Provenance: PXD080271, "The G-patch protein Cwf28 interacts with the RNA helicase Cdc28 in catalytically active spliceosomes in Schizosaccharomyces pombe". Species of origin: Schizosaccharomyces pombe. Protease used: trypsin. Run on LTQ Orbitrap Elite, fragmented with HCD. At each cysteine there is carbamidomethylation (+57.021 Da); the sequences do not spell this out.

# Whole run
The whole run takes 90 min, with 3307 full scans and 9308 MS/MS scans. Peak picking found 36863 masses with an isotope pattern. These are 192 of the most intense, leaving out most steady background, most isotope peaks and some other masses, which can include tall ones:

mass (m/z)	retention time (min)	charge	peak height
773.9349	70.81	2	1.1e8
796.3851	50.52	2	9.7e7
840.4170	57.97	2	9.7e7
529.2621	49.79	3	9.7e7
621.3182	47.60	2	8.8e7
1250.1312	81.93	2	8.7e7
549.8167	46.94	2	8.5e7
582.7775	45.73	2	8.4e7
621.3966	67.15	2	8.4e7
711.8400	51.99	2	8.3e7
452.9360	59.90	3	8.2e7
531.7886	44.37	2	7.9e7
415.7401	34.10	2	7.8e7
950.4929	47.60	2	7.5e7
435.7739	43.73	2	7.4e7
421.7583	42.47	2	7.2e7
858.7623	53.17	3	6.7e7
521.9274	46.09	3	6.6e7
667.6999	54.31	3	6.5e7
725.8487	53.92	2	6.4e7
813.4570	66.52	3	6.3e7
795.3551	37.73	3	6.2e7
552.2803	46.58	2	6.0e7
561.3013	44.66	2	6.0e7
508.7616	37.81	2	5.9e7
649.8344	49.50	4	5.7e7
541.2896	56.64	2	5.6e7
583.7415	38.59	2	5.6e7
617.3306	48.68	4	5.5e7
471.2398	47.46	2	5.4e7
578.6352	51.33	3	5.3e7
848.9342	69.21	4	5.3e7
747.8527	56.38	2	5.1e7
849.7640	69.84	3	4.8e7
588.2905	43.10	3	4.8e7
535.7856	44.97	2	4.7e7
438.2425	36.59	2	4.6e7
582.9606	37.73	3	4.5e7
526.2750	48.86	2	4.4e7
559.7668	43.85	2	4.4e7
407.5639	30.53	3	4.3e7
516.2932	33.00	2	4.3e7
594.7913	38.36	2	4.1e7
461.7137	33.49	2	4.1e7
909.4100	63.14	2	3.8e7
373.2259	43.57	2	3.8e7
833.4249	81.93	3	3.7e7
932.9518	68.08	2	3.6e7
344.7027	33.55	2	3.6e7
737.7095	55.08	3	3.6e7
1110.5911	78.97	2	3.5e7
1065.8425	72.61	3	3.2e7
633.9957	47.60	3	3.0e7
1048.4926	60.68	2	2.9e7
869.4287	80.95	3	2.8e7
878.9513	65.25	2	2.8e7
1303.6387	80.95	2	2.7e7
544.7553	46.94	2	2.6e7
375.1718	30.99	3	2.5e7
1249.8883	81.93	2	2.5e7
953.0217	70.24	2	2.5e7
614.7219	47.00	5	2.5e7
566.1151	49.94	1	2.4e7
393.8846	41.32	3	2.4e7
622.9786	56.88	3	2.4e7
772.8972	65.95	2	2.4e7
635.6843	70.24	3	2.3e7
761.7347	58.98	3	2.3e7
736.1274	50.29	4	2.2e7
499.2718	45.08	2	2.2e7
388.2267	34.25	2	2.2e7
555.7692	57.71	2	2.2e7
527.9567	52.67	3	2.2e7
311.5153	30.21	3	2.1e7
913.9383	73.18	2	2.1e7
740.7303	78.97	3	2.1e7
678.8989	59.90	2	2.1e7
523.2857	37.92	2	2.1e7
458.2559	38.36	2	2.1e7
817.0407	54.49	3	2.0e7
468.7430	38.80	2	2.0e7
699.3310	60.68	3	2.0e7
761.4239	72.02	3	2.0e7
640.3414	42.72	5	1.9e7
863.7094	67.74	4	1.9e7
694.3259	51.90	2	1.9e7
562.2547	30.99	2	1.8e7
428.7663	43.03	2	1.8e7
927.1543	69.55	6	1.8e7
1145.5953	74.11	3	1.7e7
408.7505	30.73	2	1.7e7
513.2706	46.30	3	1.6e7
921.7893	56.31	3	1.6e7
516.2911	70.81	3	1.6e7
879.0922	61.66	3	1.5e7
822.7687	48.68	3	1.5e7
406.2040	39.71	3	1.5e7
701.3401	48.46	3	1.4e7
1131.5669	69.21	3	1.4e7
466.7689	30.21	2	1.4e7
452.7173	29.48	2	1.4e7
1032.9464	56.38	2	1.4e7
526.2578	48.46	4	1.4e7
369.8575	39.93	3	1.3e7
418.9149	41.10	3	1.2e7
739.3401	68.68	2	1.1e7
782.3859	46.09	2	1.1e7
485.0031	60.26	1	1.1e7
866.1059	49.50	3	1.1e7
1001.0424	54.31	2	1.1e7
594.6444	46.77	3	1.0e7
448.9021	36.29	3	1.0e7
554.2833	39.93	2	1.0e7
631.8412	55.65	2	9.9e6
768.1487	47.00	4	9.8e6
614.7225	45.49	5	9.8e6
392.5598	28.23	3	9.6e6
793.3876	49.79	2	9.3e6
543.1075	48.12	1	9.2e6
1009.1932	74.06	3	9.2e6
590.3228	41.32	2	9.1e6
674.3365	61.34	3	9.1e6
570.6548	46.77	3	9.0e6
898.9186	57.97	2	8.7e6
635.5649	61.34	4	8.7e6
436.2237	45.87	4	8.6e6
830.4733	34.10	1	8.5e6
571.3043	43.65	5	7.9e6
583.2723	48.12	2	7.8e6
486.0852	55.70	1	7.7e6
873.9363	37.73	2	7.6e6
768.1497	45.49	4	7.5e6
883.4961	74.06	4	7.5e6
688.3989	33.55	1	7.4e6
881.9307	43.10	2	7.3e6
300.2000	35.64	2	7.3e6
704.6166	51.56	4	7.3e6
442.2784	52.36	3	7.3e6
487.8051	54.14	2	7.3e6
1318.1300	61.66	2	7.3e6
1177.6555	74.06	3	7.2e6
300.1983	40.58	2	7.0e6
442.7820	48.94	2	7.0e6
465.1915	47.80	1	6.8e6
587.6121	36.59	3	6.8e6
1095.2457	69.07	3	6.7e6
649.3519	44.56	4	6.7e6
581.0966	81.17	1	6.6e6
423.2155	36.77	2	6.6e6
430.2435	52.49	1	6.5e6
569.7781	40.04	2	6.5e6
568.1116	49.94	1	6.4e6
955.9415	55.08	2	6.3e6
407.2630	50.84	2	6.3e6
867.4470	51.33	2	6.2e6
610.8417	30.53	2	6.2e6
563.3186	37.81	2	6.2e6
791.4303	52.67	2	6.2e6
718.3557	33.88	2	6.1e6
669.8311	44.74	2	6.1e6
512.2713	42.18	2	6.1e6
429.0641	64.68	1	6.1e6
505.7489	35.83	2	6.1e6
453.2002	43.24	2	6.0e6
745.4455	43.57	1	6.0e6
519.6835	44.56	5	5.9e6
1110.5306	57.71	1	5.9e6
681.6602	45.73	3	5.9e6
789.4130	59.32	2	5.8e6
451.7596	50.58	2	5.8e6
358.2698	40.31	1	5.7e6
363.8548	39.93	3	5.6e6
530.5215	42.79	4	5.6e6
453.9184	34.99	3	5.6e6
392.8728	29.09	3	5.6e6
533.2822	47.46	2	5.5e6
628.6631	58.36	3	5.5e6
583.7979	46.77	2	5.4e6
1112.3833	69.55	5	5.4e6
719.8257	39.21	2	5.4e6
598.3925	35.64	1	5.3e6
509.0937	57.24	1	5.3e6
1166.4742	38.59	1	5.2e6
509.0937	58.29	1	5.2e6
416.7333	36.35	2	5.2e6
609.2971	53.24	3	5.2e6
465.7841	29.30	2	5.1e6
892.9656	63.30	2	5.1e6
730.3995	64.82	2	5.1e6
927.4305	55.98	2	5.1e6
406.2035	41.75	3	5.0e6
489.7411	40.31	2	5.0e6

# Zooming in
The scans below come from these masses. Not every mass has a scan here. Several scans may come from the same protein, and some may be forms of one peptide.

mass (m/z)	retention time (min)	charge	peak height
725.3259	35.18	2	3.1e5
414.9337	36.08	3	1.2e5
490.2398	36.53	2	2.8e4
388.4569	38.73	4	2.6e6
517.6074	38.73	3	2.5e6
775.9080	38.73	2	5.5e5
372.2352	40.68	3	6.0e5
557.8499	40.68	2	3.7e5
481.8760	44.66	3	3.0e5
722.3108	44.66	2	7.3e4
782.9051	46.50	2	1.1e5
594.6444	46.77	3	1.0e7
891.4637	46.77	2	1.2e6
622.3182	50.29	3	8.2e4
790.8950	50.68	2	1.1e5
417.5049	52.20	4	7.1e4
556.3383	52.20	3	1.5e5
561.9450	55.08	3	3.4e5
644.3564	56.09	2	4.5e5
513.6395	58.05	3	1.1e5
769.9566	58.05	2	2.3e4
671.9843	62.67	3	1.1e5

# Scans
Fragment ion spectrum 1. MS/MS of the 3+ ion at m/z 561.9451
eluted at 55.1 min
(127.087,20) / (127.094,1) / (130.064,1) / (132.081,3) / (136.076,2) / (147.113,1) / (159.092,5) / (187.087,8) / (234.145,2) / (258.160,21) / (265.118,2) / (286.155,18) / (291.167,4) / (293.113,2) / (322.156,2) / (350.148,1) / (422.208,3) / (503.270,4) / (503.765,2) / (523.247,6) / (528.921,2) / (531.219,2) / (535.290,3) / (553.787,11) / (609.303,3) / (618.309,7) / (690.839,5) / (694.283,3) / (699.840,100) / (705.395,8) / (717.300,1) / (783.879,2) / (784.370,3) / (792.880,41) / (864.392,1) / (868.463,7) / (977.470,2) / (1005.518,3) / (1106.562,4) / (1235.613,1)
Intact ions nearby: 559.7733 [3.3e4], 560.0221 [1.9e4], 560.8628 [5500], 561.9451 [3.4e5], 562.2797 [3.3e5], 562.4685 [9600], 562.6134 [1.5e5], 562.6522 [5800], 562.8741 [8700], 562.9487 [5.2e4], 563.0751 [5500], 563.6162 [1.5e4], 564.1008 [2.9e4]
Assignments: y1 147.113; y2 234.145; y3 291.167; y4 422.208; y5 535.290; y7 705.395; y8 868.463; y9 1005.518; y10 1106.562; y10++ 553.787; y11 1235.613; y11++ 618.309; y12++ 699.840; y13++ 792.880; y13+++ 528.921; b2 286.155; y11-H2O++ 609.303; y12-H2O++ 690.839; y13-H2O++ 783.879; y13-NH3++ 784.370; a2 258.160; internal-YE-CO 265.118; internal-YE 293.113; internal-WY-CO 322.156; internal-WY 350.148; internal-YETH 531.219; Imm-Y 136.076; Imm-W 159.092
Best match: VWYETHYGILMGSK (0.99)
Source protein: Small ribosomal subunit protein eS8A (rps801, O14049) (or a close relative)

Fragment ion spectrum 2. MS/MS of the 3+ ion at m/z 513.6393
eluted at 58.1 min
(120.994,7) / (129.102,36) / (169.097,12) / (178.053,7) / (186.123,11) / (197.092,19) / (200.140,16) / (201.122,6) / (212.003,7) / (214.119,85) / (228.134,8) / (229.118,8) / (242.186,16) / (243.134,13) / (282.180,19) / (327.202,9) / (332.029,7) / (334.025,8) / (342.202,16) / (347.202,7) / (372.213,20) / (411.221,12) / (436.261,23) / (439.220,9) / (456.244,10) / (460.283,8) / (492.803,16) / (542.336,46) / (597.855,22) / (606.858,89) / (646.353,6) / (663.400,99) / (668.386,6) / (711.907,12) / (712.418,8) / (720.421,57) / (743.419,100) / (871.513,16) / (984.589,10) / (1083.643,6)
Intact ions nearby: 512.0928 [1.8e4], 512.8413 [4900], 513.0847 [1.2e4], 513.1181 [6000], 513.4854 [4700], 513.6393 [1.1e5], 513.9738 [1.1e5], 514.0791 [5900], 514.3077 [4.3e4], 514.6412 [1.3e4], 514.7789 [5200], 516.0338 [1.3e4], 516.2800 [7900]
Assignments: y3 347.202; y4 460.283; y6 743.419; y6++ 372.213; y7 871.513; y7++ 436.261; y8 984.589; y8++ 492.803; y9++ 542.336; y10++ 606.858; y11++ 663.400; y12++ 720.421; b2 214.119; b3 327.202; b4 456.244; y10-H2O++ 597.855; y12-NH3++ 711.907; b2-NH3 197.092; b4-NH3 439.220; a2 186.123; internal-NI-CO 200.140; internal-EV-CO 201.122; internal-NI 228.134; internal-EV 229.118; internal-LK 242.186; internal-IE 243.134; internal-IEV 342.202
Best match: VNIEVLKPWIATR (0.99)
Source protein: PWI domain-containing protein C825.05c (SPCC825.05c, Q9USH5)

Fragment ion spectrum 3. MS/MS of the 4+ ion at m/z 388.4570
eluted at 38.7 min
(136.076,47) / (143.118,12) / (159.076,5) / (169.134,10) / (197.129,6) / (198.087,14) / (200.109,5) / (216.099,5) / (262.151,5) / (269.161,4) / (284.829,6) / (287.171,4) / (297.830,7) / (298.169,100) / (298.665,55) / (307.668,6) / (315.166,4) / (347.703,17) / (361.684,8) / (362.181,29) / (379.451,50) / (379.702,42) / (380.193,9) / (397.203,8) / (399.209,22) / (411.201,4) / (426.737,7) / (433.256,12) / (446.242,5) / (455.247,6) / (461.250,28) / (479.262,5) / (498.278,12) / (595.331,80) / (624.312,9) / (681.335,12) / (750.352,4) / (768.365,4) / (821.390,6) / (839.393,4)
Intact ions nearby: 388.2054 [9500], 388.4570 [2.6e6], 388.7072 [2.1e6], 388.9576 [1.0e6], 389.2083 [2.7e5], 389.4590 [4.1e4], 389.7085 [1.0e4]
Assignments: y2 262.151; y3 399.209; y3++ 200.109; y4 498.278; y5 595.331; y5++ 298.169; y6++ 347.703; y8++ 426.737; y8+++ 284.829; y9++ 455.247; b3 380.193; b4 479.262; y9-H2O++ 446.242; b3-H2O 362.181; b4-H2O 461.250; b5-H2O 624.312; b6-H2O 681.335; b7-H2O 768.365; internal-SA 159.076; internal-VP-CO 169.134; internal-VP 197.129; internal-GSA-H2O 198.087; internal-GSA 216.099; internal-GSAV 315.166; internal-VPVH 433.256; Imm-Y 136.076
Best match: ELHVYGSAVPVHSR (0.99)
Source protein: Elongator complex protein 3 (elp3, O14023)

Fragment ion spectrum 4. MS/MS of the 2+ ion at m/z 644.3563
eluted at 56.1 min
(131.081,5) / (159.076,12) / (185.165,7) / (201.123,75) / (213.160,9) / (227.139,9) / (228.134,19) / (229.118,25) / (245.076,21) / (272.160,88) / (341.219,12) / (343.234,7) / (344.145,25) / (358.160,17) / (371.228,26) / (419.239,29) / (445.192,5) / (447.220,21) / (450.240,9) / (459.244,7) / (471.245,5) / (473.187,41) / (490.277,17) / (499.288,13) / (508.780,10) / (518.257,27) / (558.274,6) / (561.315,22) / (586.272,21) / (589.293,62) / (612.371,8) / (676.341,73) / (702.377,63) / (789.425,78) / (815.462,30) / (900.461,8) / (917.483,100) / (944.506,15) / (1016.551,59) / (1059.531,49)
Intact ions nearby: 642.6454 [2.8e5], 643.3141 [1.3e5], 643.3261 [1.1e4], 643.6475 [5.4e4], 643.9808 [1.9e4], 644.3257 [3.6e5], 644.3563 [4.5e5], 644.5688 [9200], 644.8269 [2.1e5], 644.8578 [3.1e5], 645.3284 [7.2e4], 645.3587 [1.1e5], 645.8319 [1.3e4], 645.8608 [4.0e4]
Assignments: y3 419.239; y4 490.277; y5 561.315; y6 676.341; y7 789.425; y8 917.483; y8++ 459.244; y9 1016.551; y9++ 508.780; b2 159.076; b3 272.160; b4 371.228; b5 499.288; b6 612.371; y8-NH3 900.461; y8-H2O++ 450.240; a2 131.081; a4 343.234; internal-IV-CO 185.165; internal-ID-CO 201.123; internal-IV 213.160; internal-VQ 228.134; internal-ID 229.118; internal-IVQ 341.219
Best match: SAIVQIDAAPFR (0.99)
Source protein: Small ribosomal subunit protein eS8A (rps801, O14049) (or a close relative)

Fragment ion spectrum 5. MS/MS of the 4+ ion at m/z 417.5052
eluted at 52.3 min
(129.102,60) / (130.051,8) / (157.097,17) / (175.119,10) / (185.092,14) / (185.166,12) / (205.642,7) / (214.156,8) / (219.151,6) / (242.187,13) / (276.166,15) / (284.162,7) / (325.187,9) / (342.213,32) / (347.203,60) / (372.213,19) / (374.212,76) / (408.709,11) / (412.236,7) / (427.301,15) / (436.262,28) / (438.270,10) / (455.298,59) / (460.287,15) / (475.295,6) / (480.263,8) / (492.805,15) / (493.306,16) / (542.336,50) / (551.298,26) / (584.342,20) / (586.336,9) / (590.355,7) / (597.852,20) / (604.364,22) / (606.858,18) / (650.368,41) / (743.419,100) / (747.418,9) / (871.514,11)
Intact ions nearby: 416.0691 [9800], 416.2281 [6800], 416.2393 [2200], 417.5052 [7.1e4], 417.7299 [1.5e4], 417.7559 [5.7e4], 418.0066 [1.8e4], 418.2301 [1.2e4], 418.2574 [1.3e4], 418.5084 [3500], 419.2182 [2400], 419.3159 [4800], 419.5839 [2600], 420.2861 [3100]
Relative to scan 2, the neutral mass is about 128.10 Da heavier. Shared peaks include that scan's y4, y6, y6++, y7, y7++, y8++, y9++ and y10++. Moved by the same mass: that scan's b2 to 342.213 (b3 here), b3 to 455.298 (b4 here), b4 to 584.342 (b5 here).
Assignments: y1 175.119; y2 276.166; y3 347.203; y4 460.287; y6 743.419; y6++ 372.213; y7 871.514; y7++ 436.262; y8++ 492.805; y9++ 542.336; y10++ 606.858; b3 342.213; b4 455.298; b5 584.342; b10++ 604.364; y10-H2O++ 597.852; b3-NH3 325.187; b4-NH3 438.270; b5-NH3++ 284.162; a4 427.301; internal-LK 242.187; internal-KPW 412.236; y8++ isotope 493.306
Best match: KVNIEVLKPWIATR (0.99)
Source protein: PWI domain-containing protein C825.05c (SPCC825.05c, Q9USH5)

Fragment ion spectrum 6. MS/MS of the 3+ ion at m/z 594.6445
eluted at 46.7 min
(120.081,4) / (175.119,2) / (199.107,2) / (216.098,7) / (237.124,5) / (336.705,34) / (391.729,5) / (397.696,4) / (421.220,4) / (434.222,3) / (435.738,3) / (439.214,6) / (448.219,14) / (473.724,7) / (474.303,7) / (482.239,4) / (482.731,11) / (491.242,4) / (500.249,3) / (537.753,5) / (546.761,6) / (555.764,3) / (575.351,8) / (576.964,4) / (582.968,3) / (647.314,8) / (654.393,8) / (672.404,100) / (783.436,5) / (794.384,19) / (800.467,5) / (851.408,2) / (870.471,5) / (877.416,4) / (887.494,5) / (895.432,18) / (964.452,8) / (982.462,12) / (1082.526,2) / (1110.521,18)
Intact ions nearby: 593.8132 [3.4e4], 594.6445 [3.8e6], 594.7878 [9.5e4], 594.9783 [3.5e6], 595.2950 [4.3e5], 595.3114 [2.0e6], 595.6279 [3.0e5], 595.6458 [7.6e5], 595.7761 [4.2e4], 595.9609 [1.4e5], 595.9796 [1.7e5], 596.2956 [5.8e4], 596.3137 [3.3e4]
Assignments: y1 175.119; y4 474.303; y5 575.351; y6 672.404; y6++ 336.705; y7 800.467; y8 887.494; b3 421.220; b5 647.314; b6 794.384; b6++ 397.696; b7 895.432; b7++ 448.219; b8 982.462; b9 1110.521; b9++ 555.764; y6-H2O 654.393; y7-NH3 783.436; y7-H2O++ 391.729; y8-NH3 870.471; y8-NH3++ 435.738; b7-H2O 877.416; b7-H2O++ 439.214; b8-H2O 964.452; b8-H2O++ 482.731; b9-H2O++ 546.761; a2 237.124; a9 1082.526; internal-PT 199.107; internal-SQ 216.098; Imm-F 120.081
Best match: TYRPEFTSQPTSLVR (0.99)
Source protein: Elongator complex protein 3 (elp3, O14023)

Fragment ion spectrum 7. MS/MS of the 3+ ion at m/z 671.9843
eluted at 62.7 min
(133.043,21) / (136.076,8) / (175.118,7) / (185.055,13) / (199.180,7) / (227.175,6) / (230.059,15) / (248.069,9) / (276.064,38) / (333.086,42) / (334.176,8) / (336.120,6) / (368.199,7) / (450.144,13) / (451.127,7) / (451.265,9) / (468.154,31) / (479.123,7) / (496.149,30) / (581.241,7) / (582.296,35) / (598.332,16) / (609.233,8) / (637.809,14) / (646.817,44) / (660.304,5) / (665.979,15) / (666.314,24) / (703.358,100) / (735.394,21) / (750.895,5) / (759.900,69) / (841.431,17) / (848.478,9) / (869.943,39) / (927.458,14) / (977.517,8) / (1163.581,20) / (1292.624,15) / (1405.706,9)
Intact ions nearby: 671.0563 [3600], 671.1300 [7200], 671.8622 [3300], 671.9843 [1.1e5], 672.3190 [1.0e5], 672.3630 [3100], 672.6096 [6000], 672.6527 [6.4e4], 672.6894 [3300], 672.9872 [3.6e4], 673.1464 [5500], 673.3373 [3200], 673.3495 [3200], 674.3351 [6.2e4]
Assignments: y1 175.118; y3 451.265; y4 598.332; y5 735.394; y5++ 368.199; y6 848.478; y7 977.517; y9 1163.581; y9++ 582.296; y10 1292.624; y10++ 646.817; y11 1405.706; y11++ 703.358; y12++ 759.900; y13++ 841.431; y14++ 869.943; y15++ 927.458; b2 276.064; b3 333.086; b4 496.149; b5 609.233; y10-H2O++ 637.809; y12-H2O++ 750.895; a1 133.043; a2 248.069; a4 468.154; a5 581.241; prec-H2O+++ 665.979; internal-IL-CO 199.180; internal-IL 227.175; internal-GYI 334.176; internal-DGY 336.120; Imm-Y 136.076; prec-H2O+++ isotope 666.314
Best match: CDGYILEGEELHFYLR (0.99)
Source protein: Small ribosomal subunit protein eS8A (rps801, O14049) (or a close relative)

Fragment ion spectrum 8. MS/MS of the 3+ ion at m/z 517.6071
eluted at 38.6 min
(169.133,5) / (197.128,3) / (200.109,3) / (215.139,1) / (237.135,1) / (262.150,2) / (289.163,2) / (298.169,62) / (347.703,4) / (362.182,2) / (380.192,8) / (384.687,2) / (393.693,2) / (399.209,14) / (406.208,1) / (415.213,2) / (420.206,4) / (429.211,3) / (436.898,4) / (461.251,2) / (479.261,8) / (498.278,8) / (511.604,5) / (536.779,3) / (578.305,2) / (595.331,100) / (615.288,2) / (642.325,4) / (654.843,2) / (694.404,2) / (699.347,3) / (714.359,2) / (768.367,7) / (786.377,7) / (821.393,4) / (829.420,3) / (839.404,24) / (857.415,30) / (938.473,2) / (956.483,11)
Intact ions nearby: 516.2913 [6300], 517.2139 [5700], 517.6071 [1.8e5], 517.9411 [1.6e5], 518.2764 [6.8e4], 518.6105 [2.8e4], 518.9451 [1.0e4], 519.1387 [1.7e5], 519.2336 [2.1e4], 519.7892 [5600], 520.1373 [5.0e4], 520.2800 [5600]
The same neutral mass as scan 3, at another charge and at about the same time. Shared peaks include that scan's b4, y2, y3, y3++, y4, y5, y5++ and y6++.
Assignments: y2 262.150; y3 399.209; y3++ 200.109; y4 498.278; y5 595.331; y5++ 298.169; y6 694.404; y6++ 347.703; y10++ 536.779; y12++ 654.843; y12+++ 436.898; b3 380.192; b4 479.261; b5 642.325; b6 699.347; b7 786.377; b7++ 393.693; b8 857.415; b8++ 429.211; b9 956.483; y5-NH3 578.305; y5-H2O++ 289.163; b3-H2O 362.182; b4-H2O 461.251; b7-H2O 768.367; b7-H2O++ 384.687; b8-H2O 839.404; b8-H2O++ 420.206; b9-H2O 938.473; a2 215.139; a8 829.420; prec-H2O+++ 511.604; internal-VP-CO 169.133; internal-VP 197.128; internal-HV 237.135
Best match: ELHVYGSAVPVHSR (0.99)
Source protein: Elongator complex protein 3 (elp3, O14023)

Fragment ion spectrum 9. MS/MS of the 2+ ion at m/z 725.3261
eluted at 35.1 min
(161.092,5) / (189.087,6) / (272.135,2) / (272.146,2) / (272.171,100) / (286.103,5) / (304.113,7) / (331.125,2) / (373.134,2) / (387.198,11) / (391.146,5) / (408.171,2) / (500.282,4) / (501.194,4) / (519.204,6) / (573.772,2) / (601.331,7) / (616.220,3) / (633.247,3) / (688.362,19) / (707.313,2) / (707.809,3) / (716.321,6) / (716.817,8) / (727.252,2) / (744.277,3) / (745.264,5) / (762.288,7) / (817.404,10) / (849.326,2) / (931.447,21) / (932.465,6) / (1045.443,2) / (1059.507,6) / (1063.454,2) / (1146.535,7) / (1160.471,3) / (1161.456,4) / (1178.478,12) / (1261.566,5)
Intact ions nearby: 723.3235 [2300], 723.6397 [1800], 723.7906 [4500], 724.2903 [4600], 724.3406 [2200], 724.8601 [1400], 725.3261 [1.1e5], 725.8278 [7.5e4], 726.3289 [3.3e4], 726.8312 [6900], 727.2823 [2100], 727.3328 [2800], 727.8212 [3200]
Assignments: y2 272.171; y3 387.198; y4 500.282; y5 601.331; y6 688.362; y7 817.404; y8 931.447; y9 1059.507; y10 1146.535; y10++ 573.772; y11 1261.566; b2 189.087; b3 304.113; b4 391.146; b5 519.204; b6 633.247; b7 762.288; b8 849.326; b10 1063.454; b11 1178.478; b3-H2O 286.103; b4-H2O 373.134; b5-H2O 501.194; b6-NH3 616.220; b7-H2O 744.277; b7-NH3 745.264; b10-H2O 1045.443; b11-H2O 1160.471; b11-NH3 1161.456; a2 161.092; prec-H2O++ 716.321; prec-NH3++ 716.817; internal-DSQ 331.125
Best match: TSDSQNESTLDPR (0.99)
Source protein: PWI domain-containing protein C825.05c (SPCC825.05c, Q9USH5)

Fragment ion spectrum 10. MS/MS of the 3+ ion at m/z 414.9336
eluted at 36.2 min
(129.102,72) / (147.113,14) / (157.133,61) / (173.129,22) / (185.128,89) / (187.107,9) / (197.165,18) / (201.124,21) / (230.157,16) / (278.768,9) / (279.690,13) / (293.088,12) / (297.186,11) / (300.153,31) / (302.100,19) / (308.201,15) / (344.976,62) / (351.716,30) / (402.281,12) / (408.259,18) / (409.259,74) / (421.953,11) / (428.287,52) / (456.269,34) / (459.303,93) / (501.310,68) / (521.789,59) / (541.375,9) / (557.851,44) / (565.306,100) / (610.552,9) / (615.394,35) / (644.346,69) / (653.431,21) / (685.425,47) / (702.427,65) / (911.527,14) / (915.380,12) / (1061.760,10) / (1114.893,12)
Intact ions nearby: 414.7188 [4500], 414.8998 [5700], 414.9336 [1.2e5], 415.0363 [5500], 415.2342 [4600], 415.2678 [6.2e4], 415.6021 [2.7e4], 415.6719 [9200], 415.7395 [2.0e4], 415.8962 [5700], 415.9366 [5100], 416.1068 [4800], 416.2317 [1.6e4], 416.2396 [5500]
Assignments: y1 147.113; y3 402.281; y4 459.303; y4++ 230.157; y5++ 279.690; y6 615.394; y6++ 308.201; y7 702.427; y7++ 351.716; y8++ 408.259; y10++ 501.310; y11++ 557.851; b4 428.287; b5 541.375; b7 685.425; y1-H2O 129.102; prec-NH3+++ 409.259; internal-IS-CO 173.129; internal-SV 187.107; internal-IS 201.124
Best match: KISVISGVGVRK (0.99)
Source protein: Elongator complex protein 3 (elp3, O14023)

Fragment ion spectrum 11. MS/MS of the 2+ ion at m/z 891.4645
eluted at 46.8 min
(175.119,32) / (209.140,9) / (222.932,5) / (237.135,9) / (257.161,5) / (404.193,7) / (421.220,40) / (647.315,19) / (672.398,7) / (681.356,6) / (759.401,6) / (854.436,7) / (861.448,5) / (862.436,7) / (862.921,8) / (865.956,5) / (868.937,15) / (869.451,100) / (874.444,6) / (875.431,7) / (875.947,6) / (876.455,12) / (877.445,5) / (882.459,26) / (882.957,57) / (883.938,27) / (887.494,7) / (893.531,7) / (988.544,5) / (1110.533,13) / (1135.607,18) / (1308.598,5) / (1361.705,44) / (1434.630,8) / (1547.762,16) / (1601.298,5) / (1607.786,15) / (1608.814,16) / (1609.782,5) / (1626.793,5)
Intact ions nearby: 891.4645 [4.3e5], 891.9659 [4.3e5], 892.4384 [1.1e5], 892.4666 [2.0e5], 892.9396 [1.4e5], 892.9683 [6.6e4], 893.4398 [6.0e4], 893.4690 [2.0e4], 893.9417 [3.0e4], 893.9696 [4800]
Same neutral mass as scan 6, at another charge and at about the same time. Shared peaks include scan 6's b3, b5, b9, y1, y6 and y8.
Assignments: y1 175.119; y6 672.398; y8 887.494; y9 988.544; y10 1135.607; y12 1361.705; y12++ 681.356; y13++ 759.401; b3 421.220; b5 647.315; b9 1110.533; b14 1607.786; y2-NH3 257.161; b3-NH3 404.193; prec-H2O++ 882.459; prec-NH3++ 882.957
Best match: TYRPEFTSQPTSLVR (0.99)
Source protein: Elongator complex protein 3 (elp3, O14023)

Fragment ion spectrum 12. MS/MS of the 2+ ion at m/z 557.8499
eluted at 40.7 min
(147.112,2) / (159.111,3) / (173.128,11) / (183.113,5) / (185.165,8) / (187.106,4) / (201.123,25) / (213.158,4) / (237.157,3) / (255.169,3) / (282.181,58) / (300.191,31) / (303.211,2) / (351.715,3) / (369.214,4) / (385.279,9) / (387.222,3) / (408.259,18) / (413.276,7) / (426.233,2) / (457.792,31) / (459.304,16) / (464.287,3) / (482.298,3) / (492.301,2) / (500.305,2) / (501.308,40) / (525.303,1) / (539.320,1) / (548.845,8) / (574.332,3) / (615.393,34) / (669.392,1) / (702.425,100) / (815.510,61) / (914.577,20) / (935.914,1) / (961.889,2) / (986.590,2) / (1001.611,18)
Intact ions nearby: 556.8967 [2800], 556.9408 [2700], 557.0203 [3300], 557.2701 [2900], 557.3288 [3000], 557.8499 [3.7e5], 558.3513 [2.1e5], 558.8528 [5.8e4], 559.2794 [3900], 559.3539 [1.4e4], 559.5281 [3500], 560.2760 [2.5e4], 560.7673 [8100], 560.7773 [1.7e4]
Compared with scan 10, this peptide measures about 128.09 Da lighter. Shared peaks include scan 10's y1, y4, y6, y7, y7++, y8++ and y10++. Moved by the same mass: scan 10's b4 to 300.191 (b3 here), b5 to 413.276 (b4 here).
Assignments: y1 147.112; y2 303.211; y4 459.304; y6 615.393; y7 702.425; y7++ 351.715; y8 815.510; y8++ 408.259; y9 914.577; y9++ 457.792; y10 1001.611; y10++ 501.308; b2 201.123; b3 300.191; b4 413.276; b5 500.305; y10-H2O++ 492.301; b2-H2O 183.113; b3-H2O 282.181; b5-H2O 482.298; b6-H2O 539.320; a2 173.128; a4 385.279; prec-H2O++ 548.845; internal-SV-CO 159.111; internal-VI-CO 185.165; internal-SV 187.106; internal-VI 213.158; internal-SVIS 387.222
Best match: ISVISGVGVRK (0.99)
Source protein: Elongator complex protein 3 (elp3, O14023)

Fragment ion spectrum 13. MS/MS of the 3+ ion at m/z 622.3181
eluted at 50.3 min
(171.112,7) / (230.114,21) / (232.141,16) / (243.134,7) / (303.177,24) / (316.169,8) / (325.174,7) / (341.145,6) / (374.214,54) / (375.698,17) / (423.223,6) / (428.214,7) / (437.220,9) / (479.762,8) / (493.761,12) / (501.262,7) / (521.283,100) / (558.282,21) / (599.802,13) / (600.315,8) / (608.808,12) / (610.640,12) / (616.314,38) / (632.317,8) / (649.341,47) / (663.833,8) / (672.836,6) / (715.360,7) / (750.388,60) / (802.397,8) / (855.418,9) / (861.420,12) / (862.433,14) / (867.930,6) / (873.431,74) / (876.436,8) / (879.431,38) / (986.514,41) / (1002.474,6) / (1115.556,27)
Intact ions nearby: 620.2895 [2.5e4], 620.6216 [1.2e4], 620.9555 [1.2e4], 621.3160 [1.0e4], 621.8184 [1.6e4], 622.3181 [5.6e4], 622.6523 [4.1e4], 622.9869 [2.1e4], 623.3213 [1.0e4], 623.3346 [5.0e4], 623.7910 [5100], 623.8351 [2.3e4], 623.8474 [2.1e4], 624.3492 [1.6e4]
Assignments: y2 232.141; y3 303.177; y4 374.214; y5 521.283; y6 649.341; y6++ 325.174; y7 750.388; y7++ 375.698; y8 879.431; y17++ 876.436; b2 171.112; b5 501.262; b7 715.360; b8 802.397; b9 873.431; b9++ 437.220; b10 986.514; b10++ 493.761; b11 1115.556; b11++ 558.282; b12++ 608.808; b13++ 672.836; y6-NH3 632.317; y8-H2O 861.420; b9-H2O 855.418; b9-H2O++ 428.214; b12-H2O++ 599.802; b13-H2O++ 663.833; prec-H2O+++ 616.314; internal-TQ 230.114; internal-LE 243.134
Best match: LGDSKVDSALETQFAAGR (0.99)
Source protein: Small ribosomal subunit protein eS8A (rps801, O14049) (or a close relative)

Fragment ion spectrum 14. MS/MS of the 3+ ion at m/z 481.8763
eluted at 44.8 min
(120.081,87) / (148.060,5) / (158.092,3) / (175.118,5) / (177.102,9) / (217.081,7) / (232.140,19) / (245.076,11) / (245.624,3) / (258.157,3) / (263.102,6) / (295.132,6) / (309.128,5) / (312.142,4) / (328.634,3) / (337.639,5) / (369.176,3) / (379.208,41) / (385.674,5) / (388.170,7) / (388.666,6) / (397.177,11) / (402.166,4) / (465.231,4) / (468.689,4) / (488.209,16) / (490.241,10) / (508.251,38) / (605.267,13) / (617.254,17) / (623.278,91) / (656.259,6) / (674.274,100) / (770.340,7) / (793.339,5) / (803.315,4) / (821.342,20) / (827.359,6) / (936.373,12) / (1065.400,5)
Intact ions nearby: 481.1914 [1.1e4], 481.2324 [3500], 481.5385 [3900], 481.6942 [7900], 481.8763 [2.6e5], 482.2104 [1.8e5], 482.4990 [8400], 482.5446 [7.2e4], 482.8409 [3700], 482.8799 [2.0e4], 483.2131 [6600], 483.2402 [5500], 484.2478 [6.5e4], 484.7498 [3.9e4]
Assignments: y1 175.118; y2 232.140; y3 379.208; y4 508.251; y5 623.278; y5++ 312.142; y6 770.340; y6++ 385.674; y7 827.359; b2 258.157; b4 488.209; b5 617.254; b5++ 309.128; b6 674.274; b6++ 337.639; b7 821.342; b8 936.373; b8++ 468.689; b9 1065.400; y1-NH3 158.092; y4-H2O 490.241; y4-H2O++ 245.624; y5-H2O 605.267; b6-H2O 656.259; b6-H2O++ 328.634; b7-H2O++ 402.166; internal-DE-CO 217.081; internal-DE 245.076; internal-FD 263.102; Imm-F 120.081
Best match: TRDDEGFDEFGR (0.99)
Source protein: PWI domain-containing protein C825.05c (SPCC825.05c, Q9USH5)

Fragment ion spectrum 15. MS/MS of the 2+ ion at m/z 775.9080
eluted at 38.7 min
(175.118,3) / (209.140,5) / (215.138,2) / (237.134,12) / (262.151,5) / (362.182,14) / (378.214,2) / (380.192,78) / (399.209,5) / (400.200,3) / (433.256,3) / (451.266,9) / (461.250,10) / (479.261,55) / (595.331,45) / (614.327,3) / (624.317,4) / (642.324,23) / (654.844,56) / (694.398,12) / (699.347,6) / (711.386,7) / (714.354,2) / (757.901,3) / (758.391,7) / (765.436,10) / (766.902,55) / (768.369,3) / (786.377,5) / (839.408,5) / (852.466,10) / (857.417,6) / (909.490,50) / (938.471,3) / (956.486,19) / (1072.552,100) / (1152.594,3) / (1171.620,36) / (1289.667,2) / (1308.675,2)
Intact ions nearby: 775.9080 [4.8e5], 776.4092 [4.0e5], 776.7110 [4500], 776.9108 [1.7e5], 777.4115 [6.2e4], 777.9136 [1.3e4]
Same neutral mass as scan 8, in a different charge state and at about the same time. Recurring here: scan 8's b7, b8, b9, y2, y3, y5, y6 and y12++.
Assignments: y1 175.118; y2 262.151; y3 399.209; y5 595.331; y6 694.398; y7 765.436; y8 852.466; y9 909.490; y10 1072.552; y11 1171.620; y12 1308.675; y12++ 654.844; y13++ 711.386; b3 380.192; b4 479.261; b5 642.324; b6 699.347; b7 786.377; b8 857.417; b9 956.486; b11 1152.594; b12 1289.667; b3-H2O 362.182; b4-H2O 461.250; b5-H2O 624.317; b7-H2O 768.369; b8-H2O 839.408; b9-H2O 938.471; a2 215.138; a4 451.266; a5 614.327; prec-H2O++ 766.902; internal-HV-CO 209.140; internal-HV 237.134; internal-HVY 400.200; internal-VPVH 433.256
Best match: ELHVYGSAVPVHSR (0.99)
Source protein: Elongator complex protein 3 (elp3, O14023)

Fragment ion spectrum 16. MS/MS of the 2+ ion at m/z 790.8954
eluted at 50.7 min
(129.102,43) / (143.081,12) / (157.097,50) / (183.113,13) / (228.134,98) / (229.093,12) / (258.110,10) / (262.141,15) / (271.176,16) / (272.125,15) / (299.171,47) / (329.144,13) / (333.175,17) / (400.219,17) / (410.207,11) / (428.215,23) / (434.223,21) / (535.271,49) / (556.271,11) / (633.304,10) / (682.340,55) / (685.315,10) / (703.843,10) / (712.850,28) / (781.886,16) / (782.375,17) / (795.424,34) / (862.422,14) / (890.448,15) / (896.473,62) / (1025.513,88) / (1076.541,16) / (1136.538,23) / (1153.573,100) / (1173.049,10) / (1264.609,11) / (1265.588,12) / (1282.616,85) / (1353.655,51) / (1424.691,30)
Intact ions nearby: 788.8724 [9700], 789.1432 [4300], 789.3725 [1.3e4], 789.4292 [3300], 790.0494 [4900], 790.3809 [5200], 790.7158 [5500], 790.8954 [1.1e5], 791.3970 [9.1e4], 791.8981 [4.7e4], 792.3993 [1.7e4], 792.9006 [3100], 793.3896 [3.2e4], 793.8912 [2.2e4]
Assignments: y2 262.141; y3 333.175; y4 434.223; y5 535.271; y6 682.340; y7 795.424; y8 896.473; y9 1025.513; y10 1153.573; y11 1282.616; y12 1353.655; y13 1424.691; y13++ 712.850; b2 157.097; b3 228.134; b4 299.171; b5 428.215; b6 556.271; b7 685.315; y10-NH3 1136.538; y11-H2O 1264.609; y11-NH3 1265.588; y11-NH3++ 633.304; y13-H2O++ 703.843; b5-H2O 410.207; a2 129.102; a4 271.176; a5 400.219; prec-H2O++ 781.886; prec-NH3++ 782.375; internal-AA 143.081; internal-EQ 258.110; internal-AAE 272.125; internal-AEQ 329.144
Best match: GVAAEQETLFTTADK (0.99)
Source protein: PWI domain-containing protein C825.05c (SPCC825.05c, Q9USH5)

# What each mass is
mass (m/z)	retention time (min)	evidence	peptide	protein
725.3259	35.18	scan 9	TSDSQNESTLDPR	SPCC825.05c
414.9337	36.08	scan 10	KISVISGVGVRK	elp3
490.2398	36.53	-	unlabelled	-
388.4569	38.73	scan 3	ELHVYGSAVPVHSR	elp3
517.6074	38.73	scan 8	ELHVYGSAVPVHSR	elp3
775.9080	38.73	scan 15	ELHVYGSAVPVHSR	elp3
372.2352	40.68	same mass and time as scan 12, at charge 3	ISVISGVGVRK	elp3
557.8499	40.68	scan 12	ISVISGVGVRK	elp3
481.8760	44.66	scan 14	TRDDEGFDEFGR	SPCC825.05c
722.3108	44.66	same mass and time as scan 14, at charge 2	TRDDEGFDEFGR	SPCC825.05c
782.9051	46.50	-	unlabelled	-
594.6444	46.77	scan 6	TYRPEFTSQPTSLVR	elp3
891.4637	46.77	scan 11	TYRPEFTSQPTSLVR	elp3
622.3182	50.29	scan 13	LGDSKVDSALETQFAAGR	rps801 (or a close relative)
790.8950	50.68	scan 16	GVAAEQETLFTTADK	SPCC825.05c
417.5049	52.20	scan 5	KVNIEVLKPWIATR	SPCC825.05c
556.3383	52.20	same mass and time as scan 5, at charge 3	KVNIEVLKPWIATR	SPCC825.05c
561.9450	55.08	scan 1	VWYETHYGILMGSK	rps801 (or a close relative)
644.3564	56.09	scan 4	SAIVQIDAAPFR	rps801 (or a close relative)
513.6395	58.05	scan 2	VNIEVLKPWIATR	SPCC825.05c
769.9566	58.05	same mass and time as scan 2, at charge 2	VNIEVLKPWIATR	SPCC825.05c
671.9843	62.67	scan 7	CDGYILEGEELHFYLR	rps801 (or a close relative)

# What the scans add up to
- Scans 1, 4, 7 and 13: 4 peptides of Small ribosomal subunit protein eS8A (rps801, O14049). These scans cover residues 99-124, 147-164 and 179-194 of its 200 residues. Each could also come from a close relative.
- Scans 2, 5, 9, 14 and 16: 5 peptides of PWI domain-containing protein C825.05c (SPCC825.05c, Q9USH5). These scans cover residues 7-21, 41-54, 83-95 and 254-265 of its 301 residues.
- Scans 3, 6, 8, 10, 11, 12 and 15: 4 peptides of Elongator complex protein 3 (elp3, O14023). These scans cover residues 457-485 and 515-526 of its 544 residues.